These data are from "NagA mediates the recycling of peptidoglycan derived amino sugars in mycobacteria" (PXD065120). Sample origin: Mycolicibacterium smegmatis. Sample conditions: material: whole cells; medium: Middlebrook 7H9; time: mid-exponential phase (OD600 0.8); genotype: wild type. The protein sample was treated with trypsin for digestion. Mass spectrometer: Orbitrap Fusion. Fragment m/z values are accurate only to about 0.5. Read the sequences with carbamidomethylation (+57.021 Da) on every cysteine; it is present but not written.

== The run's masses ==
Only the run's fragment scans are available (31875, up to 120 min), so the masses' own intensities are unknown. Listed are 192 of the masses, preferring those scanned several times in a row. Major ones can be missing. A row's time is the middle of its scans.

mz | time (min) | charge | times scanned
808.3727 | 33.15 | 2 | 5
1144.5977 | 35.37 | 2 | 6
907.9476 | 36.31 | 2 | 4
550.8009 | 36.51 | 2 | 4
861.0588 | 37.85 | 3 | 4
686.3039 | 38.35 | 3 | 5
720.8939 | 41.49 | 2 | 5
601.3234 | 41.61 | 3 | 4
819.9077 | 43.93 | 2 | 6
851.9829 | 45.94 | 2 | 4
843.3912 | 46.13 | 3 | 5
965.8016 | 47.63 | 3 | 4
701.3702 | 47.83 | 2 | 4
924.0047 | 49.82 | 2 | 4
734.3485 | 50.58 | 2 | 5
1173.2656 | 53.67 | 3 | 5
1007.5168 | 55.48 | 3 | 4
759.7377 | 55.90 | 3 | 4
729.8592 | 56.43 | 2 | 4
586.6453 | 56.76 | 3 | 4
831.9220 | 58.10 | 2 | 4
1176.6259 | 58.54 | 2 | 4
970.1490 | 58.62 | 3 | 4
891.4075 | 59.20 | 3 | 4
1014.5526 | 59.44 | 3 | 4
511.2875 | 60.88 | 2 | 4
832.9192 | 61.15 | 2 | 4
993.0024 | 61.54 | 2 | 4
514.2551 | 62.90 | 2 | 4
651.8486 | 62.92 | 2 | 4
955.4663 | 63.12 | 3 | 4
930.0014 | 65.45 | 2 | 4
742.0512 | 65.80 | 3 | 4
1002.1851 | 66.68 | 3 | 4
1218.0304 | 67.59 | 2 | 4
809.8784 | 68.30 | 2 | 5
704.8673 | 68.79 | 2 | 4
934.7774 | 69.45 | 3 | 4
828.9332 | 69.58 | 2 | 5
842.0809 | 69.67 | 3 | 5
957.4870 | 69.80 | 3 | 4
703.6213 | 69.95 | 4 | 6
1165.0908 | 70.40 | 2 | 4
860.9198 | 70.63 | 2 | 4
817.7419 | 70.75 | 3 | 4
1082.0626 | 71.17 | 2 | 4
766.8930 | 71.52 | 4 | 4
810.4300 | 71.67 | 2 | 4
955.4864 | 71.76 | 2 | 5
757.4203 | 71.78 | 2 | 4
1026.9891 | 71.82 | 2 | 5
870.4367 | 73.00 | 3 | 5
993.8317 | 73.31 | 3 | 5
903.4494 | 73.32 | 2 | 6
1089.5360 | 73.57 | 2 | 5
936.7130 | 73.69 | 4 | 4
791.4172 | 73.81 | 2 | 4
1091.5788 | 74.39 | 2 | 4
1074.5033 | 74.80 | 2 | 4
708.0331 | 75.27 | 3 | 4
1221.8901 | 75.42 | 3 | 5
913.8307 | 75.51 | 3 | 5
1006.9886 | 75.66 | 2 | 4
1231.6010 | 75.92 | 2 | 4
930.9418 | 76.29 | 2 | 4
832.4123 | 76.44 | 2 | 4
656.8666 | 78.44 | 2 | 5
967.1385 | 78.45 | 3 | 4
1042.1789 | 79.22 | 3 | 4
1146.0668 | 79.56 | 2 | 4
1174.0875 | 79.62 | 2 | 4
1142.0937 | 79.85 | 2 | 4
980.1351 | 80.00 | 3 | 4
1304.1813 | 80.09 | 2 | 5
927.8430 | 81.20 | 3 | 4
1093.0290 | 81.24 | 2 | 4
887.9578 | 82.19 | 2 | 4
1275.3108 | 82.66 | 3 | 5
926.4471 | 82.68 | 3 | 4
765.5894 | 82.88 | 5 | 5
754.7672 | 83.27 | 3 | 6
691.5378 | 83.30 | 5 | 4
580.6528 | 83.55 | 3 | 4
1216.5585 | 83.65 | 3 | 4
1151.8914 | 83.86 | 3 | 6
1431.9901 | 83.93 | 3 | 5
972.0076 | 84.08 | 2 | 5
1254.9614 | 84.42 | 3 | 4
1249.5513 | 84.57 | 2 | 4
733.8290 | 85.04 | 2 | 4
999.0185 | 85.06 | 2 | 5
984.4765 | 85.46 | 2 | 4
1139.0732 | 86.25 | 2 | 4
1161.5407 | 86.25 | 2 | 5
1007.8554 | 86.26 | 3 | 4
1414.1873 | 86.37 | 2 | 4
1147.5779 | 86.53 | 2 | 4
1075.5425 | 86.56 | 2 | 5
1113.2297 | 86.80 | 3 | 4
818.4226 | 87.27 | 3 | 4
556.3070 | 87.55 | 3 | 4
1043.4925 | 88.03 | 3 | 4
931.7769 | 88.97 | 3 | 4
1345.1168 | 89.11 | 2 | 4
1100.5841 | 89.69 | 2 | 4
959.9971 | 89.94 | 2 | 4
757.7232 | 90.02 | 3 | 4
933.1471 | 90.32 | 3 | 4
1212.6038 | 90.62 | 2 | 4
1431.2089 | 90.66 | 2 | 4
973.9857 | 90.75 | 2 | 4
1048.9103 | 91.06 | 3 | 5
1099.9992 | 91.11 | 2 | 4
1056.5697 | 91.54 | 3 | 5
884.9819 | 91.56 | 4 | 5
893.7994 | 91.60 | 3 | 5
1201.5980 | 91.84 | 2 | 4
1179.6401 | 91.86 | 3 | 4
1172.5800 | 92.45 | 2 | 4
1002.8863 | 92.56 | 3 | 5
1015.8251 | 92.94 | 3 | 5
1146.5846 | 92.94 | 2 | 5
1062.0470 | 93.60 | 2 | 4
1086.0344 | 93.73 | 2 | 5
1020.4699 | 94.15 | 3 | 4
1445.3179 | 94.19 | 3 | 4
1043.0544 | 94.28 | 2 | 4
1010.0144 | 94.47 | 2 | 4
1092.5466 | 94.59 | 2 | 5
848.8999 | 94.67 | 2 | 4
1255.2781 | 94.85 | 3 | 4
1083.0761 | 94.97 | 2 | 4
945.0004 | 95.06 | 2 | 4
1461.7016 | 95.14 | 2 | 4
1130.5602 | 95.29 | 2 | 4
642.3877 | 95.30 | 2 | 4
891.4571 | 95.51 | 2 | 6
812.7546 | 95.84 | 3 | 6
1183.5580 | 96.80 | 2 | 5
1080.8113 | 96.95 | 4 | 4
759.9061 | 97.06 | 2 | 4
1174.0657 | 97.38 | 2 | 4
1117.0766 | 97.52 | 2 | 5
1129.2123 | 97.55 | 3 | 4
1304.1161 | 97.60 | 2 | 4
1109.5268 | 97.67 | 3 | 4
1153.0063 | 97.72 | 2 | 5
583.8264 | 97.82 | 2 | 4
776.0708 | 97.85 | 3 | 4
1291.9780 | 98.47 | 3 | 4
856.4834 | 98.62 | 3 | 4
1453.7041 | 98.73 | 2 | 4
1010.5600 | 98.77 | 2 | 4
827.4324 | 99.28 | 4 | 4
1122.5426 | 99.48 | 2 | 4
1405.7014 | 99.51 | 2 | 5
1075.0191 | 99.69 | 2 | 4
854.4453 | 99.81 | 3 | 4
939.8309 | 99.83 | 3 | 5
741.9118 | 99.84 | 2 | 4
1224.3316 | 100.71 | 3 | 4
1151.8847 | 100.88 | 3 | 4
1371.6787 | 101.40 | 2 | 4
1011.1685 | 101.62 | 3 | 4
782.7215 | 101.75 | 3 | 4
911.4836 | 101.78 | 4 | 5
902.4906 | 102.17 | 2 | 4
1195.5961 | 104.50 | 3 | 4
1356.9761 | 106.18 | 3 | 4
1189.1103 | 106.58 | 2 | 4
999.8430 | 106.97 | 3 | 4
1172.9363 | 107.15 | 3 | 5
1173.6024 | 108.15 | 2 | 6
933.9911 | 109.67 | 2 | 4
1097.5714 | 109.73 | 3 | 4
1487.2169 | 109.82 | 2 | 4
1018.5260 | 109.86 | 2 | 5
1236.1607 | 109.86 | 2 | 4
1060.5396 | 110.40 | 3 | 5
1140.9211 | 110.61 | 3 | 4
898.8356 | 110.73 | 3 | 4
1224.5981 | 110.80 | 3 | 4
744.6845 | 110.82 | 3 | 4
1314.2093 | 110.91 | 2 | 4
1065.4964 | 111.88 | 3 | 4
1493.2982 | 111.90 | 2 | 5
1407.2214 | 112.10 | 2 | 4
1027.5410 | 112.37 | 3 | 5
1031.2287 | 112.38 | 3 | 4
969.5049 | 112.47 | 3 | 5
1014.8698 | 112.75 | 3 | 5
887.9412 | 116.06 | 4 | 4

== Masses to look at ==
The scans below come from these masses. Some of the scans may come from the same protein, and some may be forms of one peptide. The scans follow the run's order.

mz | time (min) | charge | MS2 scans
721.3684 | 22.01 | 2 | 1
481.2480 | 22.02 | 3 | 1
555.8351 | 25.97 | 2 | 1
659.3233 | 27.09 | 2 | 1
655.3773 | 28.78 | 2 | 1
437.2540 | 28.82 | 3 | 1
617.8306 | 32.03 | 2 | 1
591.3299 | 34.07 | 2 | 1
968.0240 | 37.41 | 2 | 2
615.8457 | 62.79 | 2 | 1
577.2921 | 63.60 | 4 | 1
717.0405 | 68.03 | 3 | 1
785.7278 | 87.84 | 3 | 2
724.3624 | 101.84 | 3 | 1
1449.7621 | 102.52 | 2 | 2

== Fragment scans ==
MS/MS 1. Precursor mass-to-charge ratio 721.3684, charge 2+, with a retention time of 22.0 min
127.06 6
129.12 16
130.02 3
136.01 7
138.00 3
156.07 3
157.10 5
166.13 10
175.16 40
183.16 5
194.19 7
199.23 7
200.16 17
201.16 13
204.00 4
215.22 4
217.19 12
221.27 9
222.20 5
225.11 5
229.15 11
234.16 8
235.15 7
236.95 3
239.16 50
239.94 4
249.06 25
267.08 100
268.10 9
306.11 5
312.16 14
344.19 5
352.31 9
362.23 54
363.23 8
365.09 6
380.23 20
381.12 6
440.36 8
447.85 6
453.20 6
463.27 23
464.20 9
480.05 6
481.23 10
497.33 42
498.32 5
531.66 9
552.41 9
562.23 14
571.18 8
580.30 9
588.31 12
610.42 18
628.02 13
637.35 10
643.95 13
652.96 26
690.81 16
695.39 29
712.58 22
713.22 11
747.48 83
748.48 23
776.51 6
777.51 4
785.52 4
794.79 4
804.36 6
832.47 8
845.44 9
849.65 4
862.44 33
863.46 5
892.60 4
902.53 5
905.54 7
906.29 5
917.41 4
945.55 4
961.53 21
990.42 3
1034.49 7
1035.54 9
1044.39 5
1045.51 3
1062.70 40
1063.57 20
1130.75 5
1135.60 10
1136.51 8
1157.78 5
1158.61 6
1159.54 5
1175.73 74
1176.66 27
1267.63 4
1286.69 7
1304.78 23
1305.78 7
Candidate sequences:
- HELTVDHIGQHR | near certain, 99%
Annotation: 157.10 -> y1-H2O; 175.16 -> y1; 239.16 -> a2; 249.06 -> b2-H2O; 267.08 -> b2; 312.16 -> y2; 352.31 -> a3; 362.23 -> b3-H2O; 380.23 -> b3; 381.12 -> b3 iso1; 440.36 -> y3; 453.20 -> a4; 463.27 -> b4-H2O; 464.20 -> b4-H2O iso1; 481.23 -> b4; 497.33 -> y4; 498.32 -> y4 iso1; 552.41 -> a5; 580.30 -> b5; 588.31 -> y10++; 610.42 -> y5; 652.96 -> y11++; 695.39 -> b6; 712.58 -> parent-H2O++; 747.48 -> y6; 748.48 -> y6 iso1; 832.47 -> b7; 845.44 -> y7-NH3; 862.44 -> y7; 863.46 -> y7 iso1; 945.55 -> b8; 961.53 -> y8; 1062.70 -> y9; 1063.57 -> y9 iso1; 1130.75 -> b10; 1158.61 -> y10-NH3; 1159.54 -> y10-NH3 iso1; 1175.73 -> y10; 1176.66 -> y10 iso1; 1267.63 -> b11; 1286.69 -> y11-H2O; 1304.78 -> y11; 1305.78 -> y11 iso1

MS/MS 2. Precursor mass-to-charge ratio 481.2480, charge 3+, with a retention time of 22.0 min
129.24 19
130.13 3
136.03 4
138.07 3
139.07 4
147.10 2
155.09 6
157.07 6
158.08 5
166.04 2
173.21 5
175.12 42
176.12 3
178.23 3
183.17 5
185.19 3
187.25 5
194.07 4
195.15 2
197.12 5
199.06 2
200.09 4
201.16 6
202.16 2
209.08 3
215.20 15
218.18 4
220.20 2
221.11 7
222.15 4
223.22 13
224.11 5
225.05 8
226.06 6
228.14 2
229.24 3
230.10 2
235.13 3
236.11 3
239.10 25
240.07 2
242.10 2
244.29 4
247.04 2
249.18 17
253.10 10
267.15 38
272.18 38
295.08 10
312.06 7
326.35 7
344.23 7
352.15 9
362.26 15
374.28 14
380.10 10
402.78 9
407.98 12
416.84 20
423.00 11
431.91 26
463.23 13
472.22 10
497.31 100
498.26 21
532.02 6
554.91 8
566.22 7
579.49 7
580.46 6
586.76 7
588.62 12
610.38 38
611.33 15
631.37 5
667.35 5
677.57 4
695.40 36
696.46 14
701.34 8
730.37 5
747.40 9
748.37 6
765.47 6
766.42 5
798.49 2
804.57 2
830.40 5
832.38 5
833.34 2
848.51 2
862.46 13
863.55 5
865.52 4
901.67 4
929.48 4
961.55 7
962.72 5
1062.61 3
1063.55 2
The same neutral mass as scan 1, in a different charge state and at about the same time. Recurring here: that scan's y1, y4, y5, y6, y7, y8, y9 and y10++.
Candidate sequences:
- HELTVDHIGQHR | near certain, 99%
Annotation: 175.12 -> y1; 239.10 -> a2; 249.18 -> b2-H2O or y4++; 267.15 -> b2; 295.08 -> y2-NH3; 352.15 -> a3; 362.26 -> b3-H2O; 374.28 -> y6++; 380.10 -> b3; 407.98 -> b7-H2O++; 416.84 -> b7++; 431.91 -> y7++; 463.23 -> b4-H2O; 497.31 -> y4; 498.26 -> y4 iso1; 588.62 -> y10++; 610.38 -> y5; 611.33 -> y5 iso1; 695.40 -> b6; 696.46 -> b6 iso1; 747.40 -> y6; 832.38 -> b7; 833.34 -> b7 iso1; 862.46 -> y7; 863.55 -> y7 iso1; 961.55 -> y8; 962.72 -> y8 iso1; 1062.61 -> y9; 1063.55 -> y9 iso1

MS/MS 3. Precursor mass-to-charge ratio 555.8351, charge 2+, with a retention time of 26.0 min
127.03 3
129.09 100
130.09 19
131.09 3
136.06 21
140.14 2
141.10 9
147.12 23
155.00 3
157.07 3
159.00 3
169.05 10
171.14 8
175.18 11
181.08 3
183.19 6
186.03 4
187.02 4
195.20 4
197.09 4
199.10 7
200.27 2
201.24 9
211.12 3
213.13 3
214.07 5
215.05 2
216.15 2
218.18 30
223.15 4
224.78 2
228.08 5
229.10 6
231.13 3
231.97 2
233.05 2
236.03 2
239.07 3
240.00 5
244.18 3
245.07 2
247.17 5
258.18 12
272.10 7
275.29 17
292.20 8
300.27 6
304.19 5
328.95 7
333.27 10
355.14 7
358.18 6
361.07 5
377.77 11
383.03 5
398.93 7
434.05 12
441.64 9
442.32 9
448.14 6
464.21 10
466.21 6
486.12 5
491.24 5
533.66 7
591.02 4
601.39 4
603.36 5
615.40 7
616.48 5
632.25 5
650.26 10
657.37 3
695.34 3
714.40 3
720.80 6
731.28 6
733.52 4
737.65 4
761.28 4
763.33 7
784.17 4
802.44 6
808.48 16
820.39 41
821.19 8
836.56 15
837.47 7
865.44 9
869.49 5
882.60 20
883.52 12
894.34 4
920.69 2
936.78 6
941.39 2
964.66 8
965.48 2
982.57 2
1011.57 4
Candidate sequences:
- VEGLRPAIQK | very likely, 95%
Annotation: 129.09 -> y1-H2O; 147.12 -> y1; 201.24 -> a2; 211.12 -> b2-H2O; 229.10 -> b2; 258.18 -> a3 or y2-NH3; 275.29 -> y2; 808.48 -> y7-NH3 or a8; 836.56 -> b8; 837.47 -> b8 iso1; 882.60 -> y8; 883.52 -> y8 iso1; 964.66 -> b9; 965.48 -> b9 iso1; 1011.57 -> y9

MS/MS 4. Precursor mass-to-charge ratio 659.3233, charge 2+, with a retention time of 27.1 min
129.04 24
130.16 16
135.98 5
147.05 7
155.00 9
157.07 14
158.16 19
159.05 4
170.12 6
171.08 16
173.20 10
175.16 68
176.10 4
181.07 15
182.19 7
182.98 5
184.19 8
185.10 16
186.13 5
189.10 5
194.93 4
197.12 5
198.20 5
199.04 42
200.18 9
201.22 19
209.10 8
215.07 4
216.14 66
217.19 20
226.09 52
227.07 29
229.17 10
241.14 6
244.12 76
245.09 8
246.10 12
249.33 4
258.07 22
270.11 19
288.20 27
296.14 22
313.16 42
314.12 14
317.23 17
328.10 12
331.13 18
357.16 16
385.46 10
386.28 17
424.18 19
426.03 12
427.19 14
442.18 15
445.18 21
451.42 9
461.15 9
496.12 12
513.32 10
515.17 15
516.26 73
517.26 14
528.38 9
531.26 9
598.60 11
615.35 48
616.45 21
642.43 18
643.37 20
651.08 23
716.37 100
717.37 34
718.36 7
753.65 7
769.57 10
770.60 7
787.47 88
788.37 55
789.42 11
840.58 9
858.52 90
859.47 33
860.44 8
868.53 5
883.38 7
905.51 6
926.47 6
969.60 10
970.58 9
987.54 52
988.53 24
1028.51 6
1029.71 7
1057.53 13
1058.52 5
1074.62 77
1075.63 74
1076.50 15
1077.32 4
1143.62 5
Candidate sequences:
- NESEAATVAQAAR | near certain, 99%
Annotation: 158.16 -> y1-NH3; 175.16 -> y1; 216.14 -> a2; 226.09 -> b2-H2O; 229.17 -> y2-NH3; 244.12 -> b2; 246.10 -> y2; 313.16 -> b3-H2O; 317.23 -> y3; 331.13 -> b3; 427.19 -> y4-H2O; 442.18 -> b4-H2O; 445.18 -> y4; 516.26 -> y5; 517.26 -> y5 iso1; 531.26 -> b5; 615.35 -> y6; 616.45 -> y6 iso1; 716.37 -> y7; 717.37 -> y7 iso1; 787.47 -> y8; 788.37 -> y8 iso1; 858.52 -> y9; 859.47 -> y9 iso1; 987.54 -> y10; 988.53 -> y10 iso1; 1057.53 -> y11-NH3; 1058.52 -> y11-NH3 iso1; 1074.62 -> y11; 1143.62 -> b12

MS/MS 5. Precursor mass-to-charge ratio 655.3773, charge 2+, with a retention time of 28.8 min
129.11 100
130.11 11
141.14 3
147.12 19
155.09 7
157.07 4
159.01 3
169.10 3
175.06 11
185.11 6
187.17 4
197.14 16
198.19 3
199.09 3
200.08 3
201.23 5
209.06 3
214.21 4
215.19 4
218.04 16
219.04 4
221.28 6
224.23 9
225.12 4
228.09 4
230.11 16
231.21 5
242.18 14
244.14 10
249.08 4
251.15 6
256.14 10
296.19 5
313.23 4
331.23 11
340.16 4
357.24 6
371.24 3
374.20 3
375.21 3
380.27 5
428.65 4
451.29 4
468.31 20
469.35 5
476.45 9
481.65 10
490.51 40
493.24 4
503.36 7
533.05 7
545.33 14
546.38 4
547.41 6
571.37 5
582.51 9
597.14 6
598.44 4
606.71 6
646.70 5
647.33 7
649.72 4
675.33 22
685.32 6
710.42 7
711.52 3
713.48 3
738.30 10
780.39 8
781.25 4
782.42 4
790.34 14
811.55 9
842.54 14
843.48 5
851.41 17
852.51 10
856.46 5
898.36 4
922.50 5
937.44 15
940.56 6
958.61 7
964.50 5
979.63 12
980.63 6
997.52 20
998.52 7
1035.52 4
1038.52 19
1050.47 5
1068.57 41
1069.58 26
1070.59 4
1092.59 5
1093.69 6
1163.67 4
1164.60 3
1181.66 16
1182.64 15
Candidate sequences:
- KLAGETLEHLAK | near certain, 99%
Annotation: 129.11 -> y1-H2O; 147.12 -> y1; 214.21 -> a2; 218.04 -> y2; 224.23 -> b2-H2O; 242.18 -> b2; 296.19 -> b3-NH3; 331.23 -> y3; 451.29 -> y4-NH3; 468.31 -> y4; 469.35 -> y4 iso1; 490.51 -> b9++ or y9-H2O++; 582.51 -> b11++ or y11-H2O++; 710.42 -> y6; 711.52 -> y6 iso1; 713.48 -> b7; 811.55 -> y7; 842.54 -> b8; 843.48 -> b8 iso1; 922.50 -> y8-H2O; 940.56 -> y8; 979.63 -> b9; 980.63 -> b9 iso1; 997.52 -> y9; 998.52 -> y9 iso1; 1050.47 -> y10-H2O; 1068.57 -> y10; 1069.58 -> y10 iso1; 1092.59 -> b10; 1181.66 -> y11; 1182.64 -> y11 iso1

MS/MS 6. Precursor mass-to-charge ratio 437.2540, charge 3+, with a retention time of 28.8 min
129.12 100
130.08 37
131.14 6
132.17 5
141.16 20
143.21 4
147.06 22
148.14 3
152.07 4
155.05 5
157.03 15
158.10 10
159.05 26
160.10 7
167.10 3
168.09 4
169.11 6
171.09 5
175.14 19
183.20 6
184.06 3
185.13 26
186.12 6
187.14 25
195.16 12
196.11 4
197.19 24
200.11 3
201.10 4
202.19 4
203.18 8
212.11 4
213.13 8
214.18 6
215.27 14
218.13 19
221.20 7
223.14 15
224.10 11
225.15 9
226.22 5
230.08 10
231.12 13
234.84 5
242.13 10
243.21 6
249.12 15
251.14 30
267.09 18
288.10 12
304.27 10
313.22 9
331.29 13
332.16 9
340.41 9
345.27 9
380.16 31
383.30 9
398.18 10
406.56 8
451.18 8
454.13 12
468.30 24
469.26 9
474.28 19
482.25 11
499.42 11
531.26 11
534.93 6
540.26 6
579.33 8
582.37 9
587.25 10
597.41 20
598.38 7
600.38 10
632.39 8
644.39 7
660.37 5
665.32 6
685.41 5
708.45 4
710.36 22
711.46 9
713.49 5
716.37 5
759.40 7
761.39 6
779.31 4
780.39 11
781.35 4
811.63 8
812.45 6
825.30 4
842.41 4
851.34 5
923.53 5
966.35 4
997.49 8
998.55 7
The same neutral mass as scan 5, at another charge and at about the same time. Shared peaks include that scan's b7, b8, y1, y2, y3, y4, y6 and y9.
Candidate sequences:
- KLAGETLEHLAK | near certain, 99%
Annotation: 129.12 -> y1-H2O; 147.06 -> y1; 218.13 -> y2; 242.13 -> b2; 313.22 -> b3; 331.29 -> y3; 406.56 -> y7++; 468.30 -> y4; 469.26 -> y4 iso1; 499.42 -> y9++ or b5; 534.93 -> y10++; 579.33 -> y5-H2O; 597.41 -> y5; 598.38 -> y5 iso1; 600.38 -> b6; 710.36 -> y6; 711.46 -> y6 iso1; 713.49 -> b7; 842.41 -> b8; 997.49 -> y9

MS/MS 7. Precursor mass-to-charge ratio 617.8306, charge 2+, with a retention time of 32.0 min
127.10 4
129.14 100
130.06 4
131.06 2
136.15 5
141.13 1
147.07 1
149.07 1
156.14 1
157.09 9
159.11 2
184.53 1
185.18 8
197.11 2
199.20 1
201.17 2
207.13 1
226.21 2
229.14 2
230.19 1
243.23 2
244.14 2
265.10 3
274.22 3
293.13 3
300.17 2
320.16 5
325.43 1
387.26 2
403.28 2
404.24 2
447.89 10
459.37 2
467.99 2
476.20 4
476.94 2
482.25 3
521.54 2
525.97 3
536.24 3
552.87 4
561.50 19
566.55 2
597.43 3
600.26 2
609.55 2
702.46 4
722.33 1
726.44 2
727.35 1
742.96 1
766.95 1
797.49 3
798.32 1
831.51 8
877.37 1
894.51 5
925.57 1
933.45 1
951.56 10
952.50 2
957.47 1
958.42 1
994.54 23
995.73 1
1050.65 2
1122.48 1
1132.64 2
Candidate sequences:
- AIVGPAEDLGHR | near certain, 99%
Annotation: 157.09 -> y1-H2O or a2; 185.18 -> b2; 447.89 -> y8++; 482.25 -> y4; 525.97 -> y10++; 597.43 -> y5; 726.44 -> y6; 727.35 -> y6 iso1; 797.49 -> y7; 798.32 -> y7 iso1; 894.51 -> y8; 951.56 -> y9; 952.50 -> y9 iso1; 1050.65 -> y10

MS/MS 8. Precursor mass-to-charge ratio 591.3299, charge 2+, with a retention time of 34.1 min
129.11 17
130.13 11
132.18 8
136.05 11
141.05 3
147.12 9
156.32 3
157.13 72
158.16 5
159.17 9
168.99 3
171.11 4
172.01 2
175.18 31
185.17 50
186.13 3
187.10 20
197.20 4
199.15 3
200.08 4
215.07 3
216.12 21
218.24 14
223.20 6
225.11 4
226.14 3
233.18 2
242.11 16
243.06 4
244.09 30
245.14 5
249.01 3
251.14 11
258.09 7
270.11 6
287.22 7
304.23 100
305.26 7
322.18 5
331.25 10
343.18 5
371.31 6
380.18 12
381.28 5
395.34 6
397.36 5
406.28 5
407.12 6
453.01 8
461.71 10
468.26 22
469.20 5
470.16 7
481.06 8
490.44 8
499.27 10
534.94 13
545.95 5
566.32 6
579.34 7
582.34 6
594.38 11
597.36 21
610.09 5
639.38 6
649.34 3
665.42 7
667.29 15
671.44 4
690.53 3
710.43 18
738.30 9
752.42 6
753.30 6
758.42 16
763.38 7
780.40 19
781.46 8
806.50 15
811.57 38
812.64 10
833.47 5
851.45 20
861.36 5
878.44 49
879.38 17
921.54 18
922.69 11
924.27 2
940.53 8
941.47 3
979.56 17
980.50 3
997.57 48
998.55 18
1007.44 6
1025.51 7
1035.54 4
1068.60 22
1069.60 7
Relative to scan 5, this peptide measures about 128.09 Da lighter. Recurring here: that scan's y2, y3, y4, y6, y7, y8, y9 and y10. Moved by the same mass: scan 5's b9 to 851.45 (b8 here).
Candidate sequences:
- LAGETLEHLAK | near certain, 99%
Annotation: 129.11 -> y1-H2O; 147.12 -> y1; 157.13 -> a2; 185.17 -> b2; 218.24 -> y2; 242.11 -> b3; 331.25 -> y3; 343.18 -> a4; 371.31 -> b4; 406.28 -> y7++; 468.26 -> y4; 469.20 -> y4 iso1; 490.44 -> y9-H2O++; 499.27 -> y9++; 534.94 -> y10++; 579.34 -> y5-H2O; 597.36 -> y5; 710.43 -> y6; 811.57 -> y7; 812.64 -> y7 iso1; 833.47 -> b8-H2O; 851.45 -> b8; 940.53 -> y8; 941.47 -> y8 iso1; 979.56 -> y9-H2O; 997.57 -> y9; 998.55 -> y9 iso1; 1035.54 -> b10; 1068.60 -> y10; 1069.60 -> y10 iso1

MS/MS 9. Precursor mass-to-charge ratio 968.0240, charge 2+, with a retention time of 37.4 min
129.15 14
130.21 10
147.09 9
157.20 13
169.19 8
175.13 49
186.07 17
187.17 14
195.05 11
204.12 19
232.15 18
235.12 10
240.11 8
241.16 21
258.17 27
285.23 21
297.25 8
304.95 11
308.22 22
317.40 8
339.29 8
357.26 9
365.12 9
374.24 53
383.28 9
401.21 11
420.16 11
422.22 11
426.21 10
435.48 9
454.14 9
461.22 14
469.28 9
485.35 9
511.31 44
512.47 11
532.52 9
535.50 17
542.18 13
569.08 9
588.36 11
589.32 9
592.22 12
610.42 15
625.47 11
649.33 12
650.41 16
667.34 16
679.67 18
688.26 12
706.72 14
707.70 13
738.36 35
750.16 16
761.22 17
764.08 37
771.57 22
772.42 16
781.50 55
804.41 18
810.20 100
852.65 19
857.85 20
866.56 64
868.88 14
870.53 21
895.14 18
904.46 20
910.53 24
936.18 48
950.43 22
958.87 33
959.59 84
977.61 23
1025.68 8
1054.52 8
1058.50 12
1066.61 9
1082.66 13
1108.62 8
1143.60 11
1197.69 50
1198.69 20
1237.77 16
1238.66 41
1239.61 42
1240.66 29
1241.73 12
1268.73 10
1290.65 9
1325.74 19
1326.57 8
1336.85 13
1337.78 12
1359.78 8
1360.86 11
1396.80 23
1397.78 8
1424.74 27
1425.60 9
Candidate sequences:
- TRPAGSGTVAALDAGVHGIGK | near certain, 99%
Annotation: 129.15 -> y1-H2O; 147.09 -> y1; 204.12 -> y2; 240.11 -> b2-H2O; 241.16 -> b2-NH3; 258.17 -> b2; 317.40 -> y3; 357.26 -> y4-NH3; 374.24 -> y4; 426.21 -> b4; 511.31 -> y5; 512.47 -> y5 iso1; 610.42 -> y6; 650.41 -> y7-NH3; 667.34 -> y7; 738.36 -> y8; 781.50 -> b17++; 810.20 -> b18++; 866.56 -> b19++; 870.53 -> a10; 958.87 -> parent-H2O++; 1054.52 -> a12; 1082.66 -> b12; 1108.62 -> y12; 1197.69 -> b13; 1198.69 -> b13 iso1; 1268.73 -> b14; 1325.74 -> b15; 1326.57 -> b15 iso1; 1396.80 -> a16; 1424.74 -> b16; 1425.60 -> b16 iso1

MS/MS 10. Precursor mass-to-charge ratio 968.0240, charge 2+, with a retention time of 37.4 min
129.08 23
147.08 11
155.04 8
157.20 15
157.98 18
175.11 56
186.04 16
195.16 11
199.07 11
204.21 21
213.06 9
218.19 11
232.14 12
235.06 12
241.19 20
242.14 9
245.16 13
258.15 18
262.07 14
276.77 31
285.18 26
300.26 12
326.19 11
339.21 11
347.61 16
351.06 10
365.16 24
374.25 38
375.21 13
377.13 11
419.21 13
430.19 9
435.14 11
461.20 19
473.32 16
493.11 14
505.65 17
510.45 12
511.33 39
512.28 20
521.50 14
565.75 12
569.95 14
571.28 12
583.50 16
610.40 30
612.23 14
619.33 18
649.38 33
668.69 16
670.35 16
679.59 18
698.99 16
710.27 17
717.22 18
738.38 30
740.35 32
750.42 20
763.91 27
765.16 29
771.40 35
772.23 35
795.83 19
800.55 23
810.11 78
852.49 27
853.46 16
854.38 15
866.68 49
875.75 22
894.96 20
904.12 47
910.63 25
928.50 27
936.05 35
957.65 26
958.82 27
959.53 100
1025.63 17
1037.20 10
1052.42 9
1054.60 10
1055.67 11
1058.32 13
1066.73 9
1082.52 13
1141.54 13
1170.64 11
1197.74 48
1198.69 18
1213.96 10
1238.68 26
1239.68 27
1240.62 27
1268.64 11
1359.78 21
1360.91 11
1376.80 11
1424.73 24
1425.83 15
Same precursor as scan 9 and at about the same time. Recurring here: that scan's b18++, b19++, y1, y2, y4, y5, y6 and y8.
Candidate sequences:
- TRPAGSGTVAALDAGVHGIGK | near certain, 99%
Annotation: 129.08 -> y1-H2O; 147.08 -> y1; 204.21 -> y2; 241.19 -> b2-NH3; 258.15 -> b2; 300.26 -> y3-NH3; 374.25 -> y4; 375.21 -> y4 iso1; 511.33 -> y5; 610.40 -> y6; 649.38 -> y7-H2O; 738.38 -> y8; 810.11 -> b18++; 853.46 -> y9; 866.68 -> b19++; 1197.74 -> b13; 1198.69 -> b13 iso1; 1268.64 -> b14; 1424.73 -> b16; 1425.83 -> b16 iso1

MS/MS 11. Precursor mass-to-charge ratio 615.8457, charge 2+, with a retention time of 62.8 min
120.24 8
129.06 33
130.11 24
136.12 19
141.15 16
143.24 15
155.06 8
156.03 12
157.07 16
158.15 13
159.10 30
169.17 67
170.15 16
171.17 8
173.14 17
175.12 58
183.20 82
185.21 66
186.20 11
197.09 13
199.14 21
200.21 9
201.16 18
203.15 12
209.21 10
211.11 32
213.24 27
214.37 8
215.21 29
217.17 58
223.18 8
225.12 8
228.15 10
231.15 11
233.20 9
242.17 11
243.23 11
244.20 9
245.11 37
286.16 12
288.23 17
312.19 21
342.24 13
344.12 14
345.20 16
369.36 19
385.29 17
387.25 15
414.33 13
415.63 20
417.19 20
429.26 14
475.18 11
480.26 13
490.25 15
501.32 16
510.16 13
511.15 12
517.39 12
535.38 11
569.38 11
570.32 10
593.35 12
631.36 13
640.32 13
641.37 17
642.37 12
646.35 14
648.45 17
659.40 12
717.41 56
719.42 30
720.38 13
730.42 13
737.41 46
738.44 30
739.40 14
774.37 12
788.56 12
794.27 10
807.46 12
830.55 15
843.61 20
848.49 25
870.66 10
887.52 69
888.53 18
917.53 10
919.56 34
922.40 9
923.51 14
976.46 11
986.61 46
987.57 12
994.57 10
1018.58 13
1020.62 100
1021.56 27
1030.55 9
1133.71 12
Candidate sequences:
- TALPEFGGGLLR | very likely, 90%
- PITAEAFGVVAR | long shot, 5%
The fragments do not clearly separate these candidates.
Annotation for the leading candidate: 120.24 -> immonium F; 155.06 -> b2-H2O; 157.07 -> y1-H2O; 173.14 -> b2; 175.12 -> y1; 286.16 -> b3; 288.23 -> y2; 641.37 -> b6-H2O; 659.40 -> b6; 719.42 -> y7; 720.38 -> y7 iso1; 830.55 -> b9 or y8-H2O; 848.49 -> y8

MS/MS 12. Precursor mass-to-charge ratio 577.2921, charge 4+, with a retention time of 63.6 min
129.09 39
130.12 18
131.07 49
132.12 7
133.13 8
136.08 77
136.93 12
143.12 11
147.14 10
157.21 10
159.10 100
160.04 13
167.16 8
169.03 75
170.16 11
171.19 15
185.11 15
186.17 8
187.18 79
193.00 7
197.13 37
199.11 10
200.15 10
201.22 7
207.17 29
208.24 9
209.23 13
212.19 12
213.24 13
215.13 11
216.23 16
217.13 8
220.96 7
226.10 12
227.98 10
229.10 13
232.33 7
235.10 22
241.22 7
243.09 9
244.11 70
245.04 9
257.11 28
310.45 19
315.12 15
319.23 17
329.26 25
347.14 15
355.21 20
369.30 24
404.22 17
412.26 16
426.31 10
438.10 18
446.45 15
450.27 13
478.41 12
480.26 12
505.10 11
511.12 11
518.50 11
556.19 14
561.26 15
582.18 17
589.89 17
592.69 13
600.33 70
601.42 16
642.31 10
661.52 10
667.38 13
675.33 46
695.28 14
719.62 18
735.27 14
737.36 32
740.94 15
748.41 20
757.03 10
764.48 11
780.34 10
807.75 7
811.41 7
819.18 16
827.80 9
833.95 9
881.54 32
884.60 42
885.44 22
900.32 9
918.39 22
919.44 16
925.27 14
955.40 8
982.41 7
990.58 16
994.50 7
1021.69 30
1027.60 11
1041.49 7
Candidate sequences:
- DAGVPVLEGFHYHFHPVTQR | near certain, 99%
Annotation: 136.08 -> immonium Y; 157.21 -> y1-H2O; 159.10 -> a2; 169.03 -> b2-H2O; 187.18 -> b2; 216.23 -> a3; 226.10 -> b3-H2O; 244.11 -> b3; 404.22 -> y3; 600.33 -> y5; 601.42 -> y5 iso1; 661.52 -> y10++; 735.27 -> y11++; 737.36 -> y6; 884.60 -> y7 or y14++; 982.41 -> y16++; 1021.69 -> y8

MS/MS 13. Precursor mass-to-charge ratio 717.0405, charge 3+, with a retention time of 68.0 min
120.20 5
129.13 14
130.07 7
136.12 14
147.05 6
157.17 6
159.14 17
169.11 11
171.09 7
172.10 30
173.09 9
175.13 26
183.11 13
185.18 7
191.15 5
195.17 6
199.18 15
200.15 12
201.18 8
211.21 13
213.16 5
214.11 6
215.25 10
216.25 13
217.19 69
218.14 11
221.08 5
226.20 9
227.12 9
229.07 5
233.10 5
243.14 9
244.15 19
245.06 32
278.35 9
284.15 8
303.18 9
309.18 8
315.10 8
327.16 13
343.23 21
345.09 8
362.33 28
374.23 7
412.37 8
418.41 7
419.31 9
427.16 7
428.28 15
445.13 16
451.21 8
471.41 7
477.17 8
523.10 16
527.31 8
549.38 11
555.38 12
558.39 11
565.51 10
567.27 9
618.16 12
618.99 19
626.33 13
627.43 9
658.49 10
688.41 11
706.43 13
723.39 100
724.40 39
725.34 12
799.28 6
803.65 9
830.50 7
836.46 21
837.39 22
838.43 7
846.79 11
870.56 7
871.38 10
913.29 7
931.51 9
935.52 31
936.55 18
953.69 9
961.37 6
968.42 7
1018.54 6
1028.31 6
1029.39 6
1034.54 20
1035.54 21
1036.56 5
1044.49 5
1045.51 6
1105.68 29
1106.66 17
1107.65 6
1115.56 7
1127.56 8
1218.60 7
Candidate sequences:
- MLESQVDQIAVVIPAHNER | near certain, 99%
Annotation: 157.17 -> y1-H2O; 175.13 -> y1; 217.19 -> a2; 227.12 -> b2-H2O; 245.06 -> b2; 278.35 -> y4++; 362.33 -> y6++; 374.23 -> b3; 523.10 -> b9++; 549.38 -> b10-H2O++; 555.38 -> y4; 558.39 -> b10++; 626.33 -> y5; 688.41 -> b6; 723.39 -> y6; 724.40 -> y6 iso1; 836.46 -> y7; 931.51 -> b8; 935.52 -> y8; 936.55 -> y8 iso1; 1034.54 -> y9; 1044.49 -> b9; 1105.68 -> y10; 1106.66 -> y10 iso1; 1115.56 -> b10; 1218.60 -> y11

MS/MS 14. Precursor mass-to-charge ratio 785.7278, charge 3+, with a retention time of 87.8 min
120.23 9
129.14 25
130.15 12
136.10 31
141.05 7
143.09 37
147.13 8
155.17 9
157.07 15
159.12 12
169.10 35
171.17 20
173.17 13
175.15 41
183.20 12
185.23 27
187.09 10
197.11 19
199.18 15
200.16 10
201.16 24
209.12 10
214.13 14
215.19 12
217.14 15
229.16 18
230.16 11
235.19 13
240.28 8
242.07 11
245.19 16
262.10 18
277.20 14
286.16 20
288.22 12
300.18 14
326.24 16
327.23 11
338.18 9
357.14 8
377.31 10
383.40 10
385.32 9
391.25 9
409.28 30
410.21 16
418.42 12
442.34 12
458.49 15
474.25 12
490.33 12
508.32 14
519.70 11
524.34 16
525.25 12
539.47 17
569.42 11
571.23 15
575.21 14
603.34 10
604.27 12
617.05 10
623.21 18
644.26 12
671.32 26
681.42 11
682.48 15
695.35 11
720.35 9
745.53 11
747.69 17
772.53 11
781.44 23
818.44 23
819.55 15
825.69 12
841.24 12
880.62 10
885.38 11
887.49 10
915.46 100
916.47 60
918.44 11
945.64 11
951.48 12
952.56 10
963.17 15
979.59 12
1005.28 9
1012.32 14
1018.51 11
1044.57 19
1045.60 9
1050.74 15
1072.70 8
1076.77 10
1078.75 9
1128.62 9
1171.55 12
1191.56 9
Candidate sequences:
- GLPVEKDLVVNM[Oxidation]EPFFDAYR | near certain, 99%
Annotation: 120.23 -> immonium F; 136.10 -> immonium Y; 143.09 -> a2; 171.17 -> b2; 175.15 -> y1; 338.18 -> y2; 391.25 -> y3-H2O; 409.28 -> y3; 524.34 -> y4; 671.32 -> y5; 818.44 -> y6; 819.55 -> y6 iso1; 915.46 -> y7; 1044.57 -> y8; 1045.60 -> y8 iso1; 1050.74 -> b10; 1191.56 -> y9

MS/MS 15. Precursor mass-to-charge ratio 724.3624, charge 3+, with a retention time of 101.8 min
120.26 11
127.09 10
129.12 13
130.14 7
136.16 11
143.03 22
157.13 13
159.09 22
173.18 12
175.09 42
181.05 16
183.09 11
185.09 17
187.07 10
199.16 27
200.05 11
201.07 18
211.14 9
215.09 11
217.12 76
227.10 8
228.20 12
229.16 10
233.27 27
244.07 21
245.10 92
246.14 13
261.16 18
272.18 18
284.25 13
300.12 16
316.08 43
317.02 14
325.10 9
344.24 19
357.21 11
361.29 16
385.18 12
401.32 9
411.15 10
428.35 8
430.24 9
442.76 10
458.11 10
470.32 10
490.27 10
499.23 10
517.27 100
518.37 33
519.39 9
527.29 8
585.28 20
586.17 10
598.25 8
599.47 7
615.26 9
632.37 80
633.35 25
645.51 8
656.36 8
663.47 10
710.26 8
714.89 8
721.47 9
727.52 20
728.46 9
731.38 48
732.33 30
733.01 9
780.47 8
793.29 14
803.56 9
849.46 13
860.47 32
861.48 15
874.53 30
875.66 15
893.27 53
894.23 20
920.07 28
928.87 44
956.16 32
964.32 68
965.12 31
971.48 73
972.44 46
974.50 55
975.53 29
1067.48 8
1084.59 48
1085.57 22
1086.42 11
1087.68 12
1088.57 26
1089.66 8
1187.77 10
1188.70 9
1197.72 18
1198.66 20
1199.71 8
Candidate sequences:
- DEAAAERLDILNEVDGVWR | near certain, 99%
Annotation: 157.13 -> y1-H2O; 159.09 -> immonium W; 175.09 -> y1; 217.12 -> a2; 227.10 -> b2-H2O; 245.10 -> b2; 316.08 -> b3; 344.24 -> y2-NH3; 361.29 -> y2; 430.24 -> a5; 458.11 -> b5; 517.27 -> y4; 518.37 -> y4 iso1; 632.37 -> y5; 633.35 -> y5 iso1; 656.36 -> b12++; 714.89 -> y12++; 731.38 -> y6; 860.47 -> y7; 861.48 -> y7 iso1; 893.27 -> y15++; 928.87 -> y16++; 964.32 -> y17++; 971.48 -> b9; 972.44 -> b9 iso1; 974.50 -> y8; 975.53 -> y8 iso1; 1084.59 -> b10; 1085.57 -> b10 iso1; 1197.72 -> b11

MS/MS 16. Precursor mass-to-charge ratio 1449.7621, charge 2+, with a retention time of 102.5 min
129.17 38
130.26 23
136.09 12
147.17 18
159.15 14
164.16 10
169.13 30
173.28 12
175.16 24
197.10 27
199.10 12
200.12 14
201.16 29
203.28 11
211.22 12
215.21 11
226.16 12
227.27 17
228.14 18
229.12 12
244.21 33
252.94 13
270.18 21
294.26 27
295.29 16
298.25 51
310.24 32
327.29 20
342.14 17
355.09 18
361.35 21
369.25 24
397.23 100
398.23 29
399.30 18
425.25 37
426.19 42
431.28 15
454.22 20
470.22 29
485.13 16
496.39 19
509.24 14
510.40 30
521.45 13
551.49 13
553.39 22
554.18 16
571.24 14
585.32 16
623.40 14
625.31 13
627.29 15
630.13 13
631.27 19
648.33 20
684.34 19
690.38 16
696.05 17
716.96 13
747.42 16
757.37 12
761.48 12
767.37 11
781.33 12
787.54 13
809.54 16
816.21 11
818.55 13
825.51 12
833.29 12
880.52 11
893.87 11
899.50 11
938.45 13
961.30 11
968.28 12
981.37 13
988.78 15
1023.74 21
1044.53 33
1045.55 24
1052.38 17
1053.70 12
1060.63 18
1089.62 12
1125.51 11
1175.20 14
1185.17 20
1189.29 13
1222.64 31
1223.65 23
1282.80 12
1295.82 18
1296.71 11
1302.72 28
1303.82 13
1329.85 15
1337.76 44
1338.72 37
Candidate sequences:
- [Acetyl]-SAPVIDKPEAGDPELPPVPEGAVMVTLK | near certain, 99%
Annotation: 129.17 -> y1-H2O; 147.17 -> y1; 201.16 -> b2; 270.18 -> a3; 298.25 -> b3; 361.35 -> y3; 369.25 -> a4; 397.23 -> b4; 398.23 -> b4 iso1; 510.40 -> b5; 625.31 -> b6; 690.38 -> y6; 761.48 -> y7; 818.55 -> y8; 1044.53 -> y10; 1045.55 -> y10 iso1; 1089.62 -> b11-H2O; 1222.64 -> b12; 1223.65 -> b12 iso1; 1302.72 -> b13-NH3; 1303.82 -> b13-NH3 iso1; 1337.76 -> y13; 1338.72 -> y13 iso1

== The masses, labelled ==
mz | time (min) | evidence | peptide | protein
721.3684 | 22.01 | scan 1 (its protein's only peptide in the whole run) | HELTVDHIGQHR | Integral membrane protein (A0R6J4) (rests on one peptide)
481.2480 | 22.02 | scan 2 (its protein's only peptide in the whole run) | HELTVDHIGQHR | Integral membrane protein (A0R6J4) (rests on one peptide)
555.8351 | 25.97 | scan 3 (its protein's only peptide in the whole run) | VEGLRPAIQK | Steroid C26-monooxygenase (A0R1S4) (rests on one peptide)
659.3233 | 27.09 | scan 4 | NESEAATVAQAAR | D-oliose 4-ketoreductase (A0R177)
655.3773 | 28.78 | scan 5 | KLAGETLEHLAK | Cyclase/dehydrase (I7FVL6)
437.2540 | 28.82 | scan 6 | KLAGETLEHLAK | Cyclase/dehydrase (I7FVL6)
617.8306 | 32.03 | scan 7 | AIVGPAEDLGHR | D-oliose 4-ketoreductase (A0R177)
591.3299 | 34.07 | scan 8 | LAGETLEHLAK | Cyclase/dehydrase (I7FVL6)
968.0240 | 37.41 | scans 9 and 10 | TRPAGSGTVAALDAGVHGIGK | hisE
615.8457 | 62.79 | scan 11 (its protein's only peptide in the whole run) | TALPEFGGGLLR | HTH merR-type domain-containing protein (I7FRY6) (rests on one peptide)
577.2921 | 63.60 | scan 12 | DAGVPVLEGFHYHFHPVTQR | D-oliose 4-ketoreductase (A0R177)
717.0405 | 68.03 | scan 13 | MLESQVDQIAVVIPAHNER | 4,4'-diaponeurosporenoate glycosyltransferase (A0QRF4)
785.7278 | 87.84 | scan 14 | GLPVEKDLVVNM[Oxidation]EPFFDAYR | sdhB
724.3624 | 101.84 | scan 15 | DEAAAERLDILNEVDGVWR | sdhB
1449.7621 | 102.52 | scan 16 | [Acetyl]-SAPVIDKPEAGDPELPPVPEGAVMVTLK | sdhB

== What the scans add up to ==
- Scans 4, 7 and 12: 3 peptides of D-oliose 4-ketoreductase (MSMEG_4652, A0R177). These scans cover residues 18-29 and 101-133 of its 330 residues.
- Scans 5, 6 and 8: 2 peptides of Cyclase/dehydrase (MSMEI_0126, I7FVL6). These scans cover residues 124-135 of its 147 residues.
- Scans 14, 15 and 16: 3 peptides of succinate dehydrogenase (sdhB, I7G4J1). These scans cover residues 2-29, 122-141 and 211-229 of its 261 residues.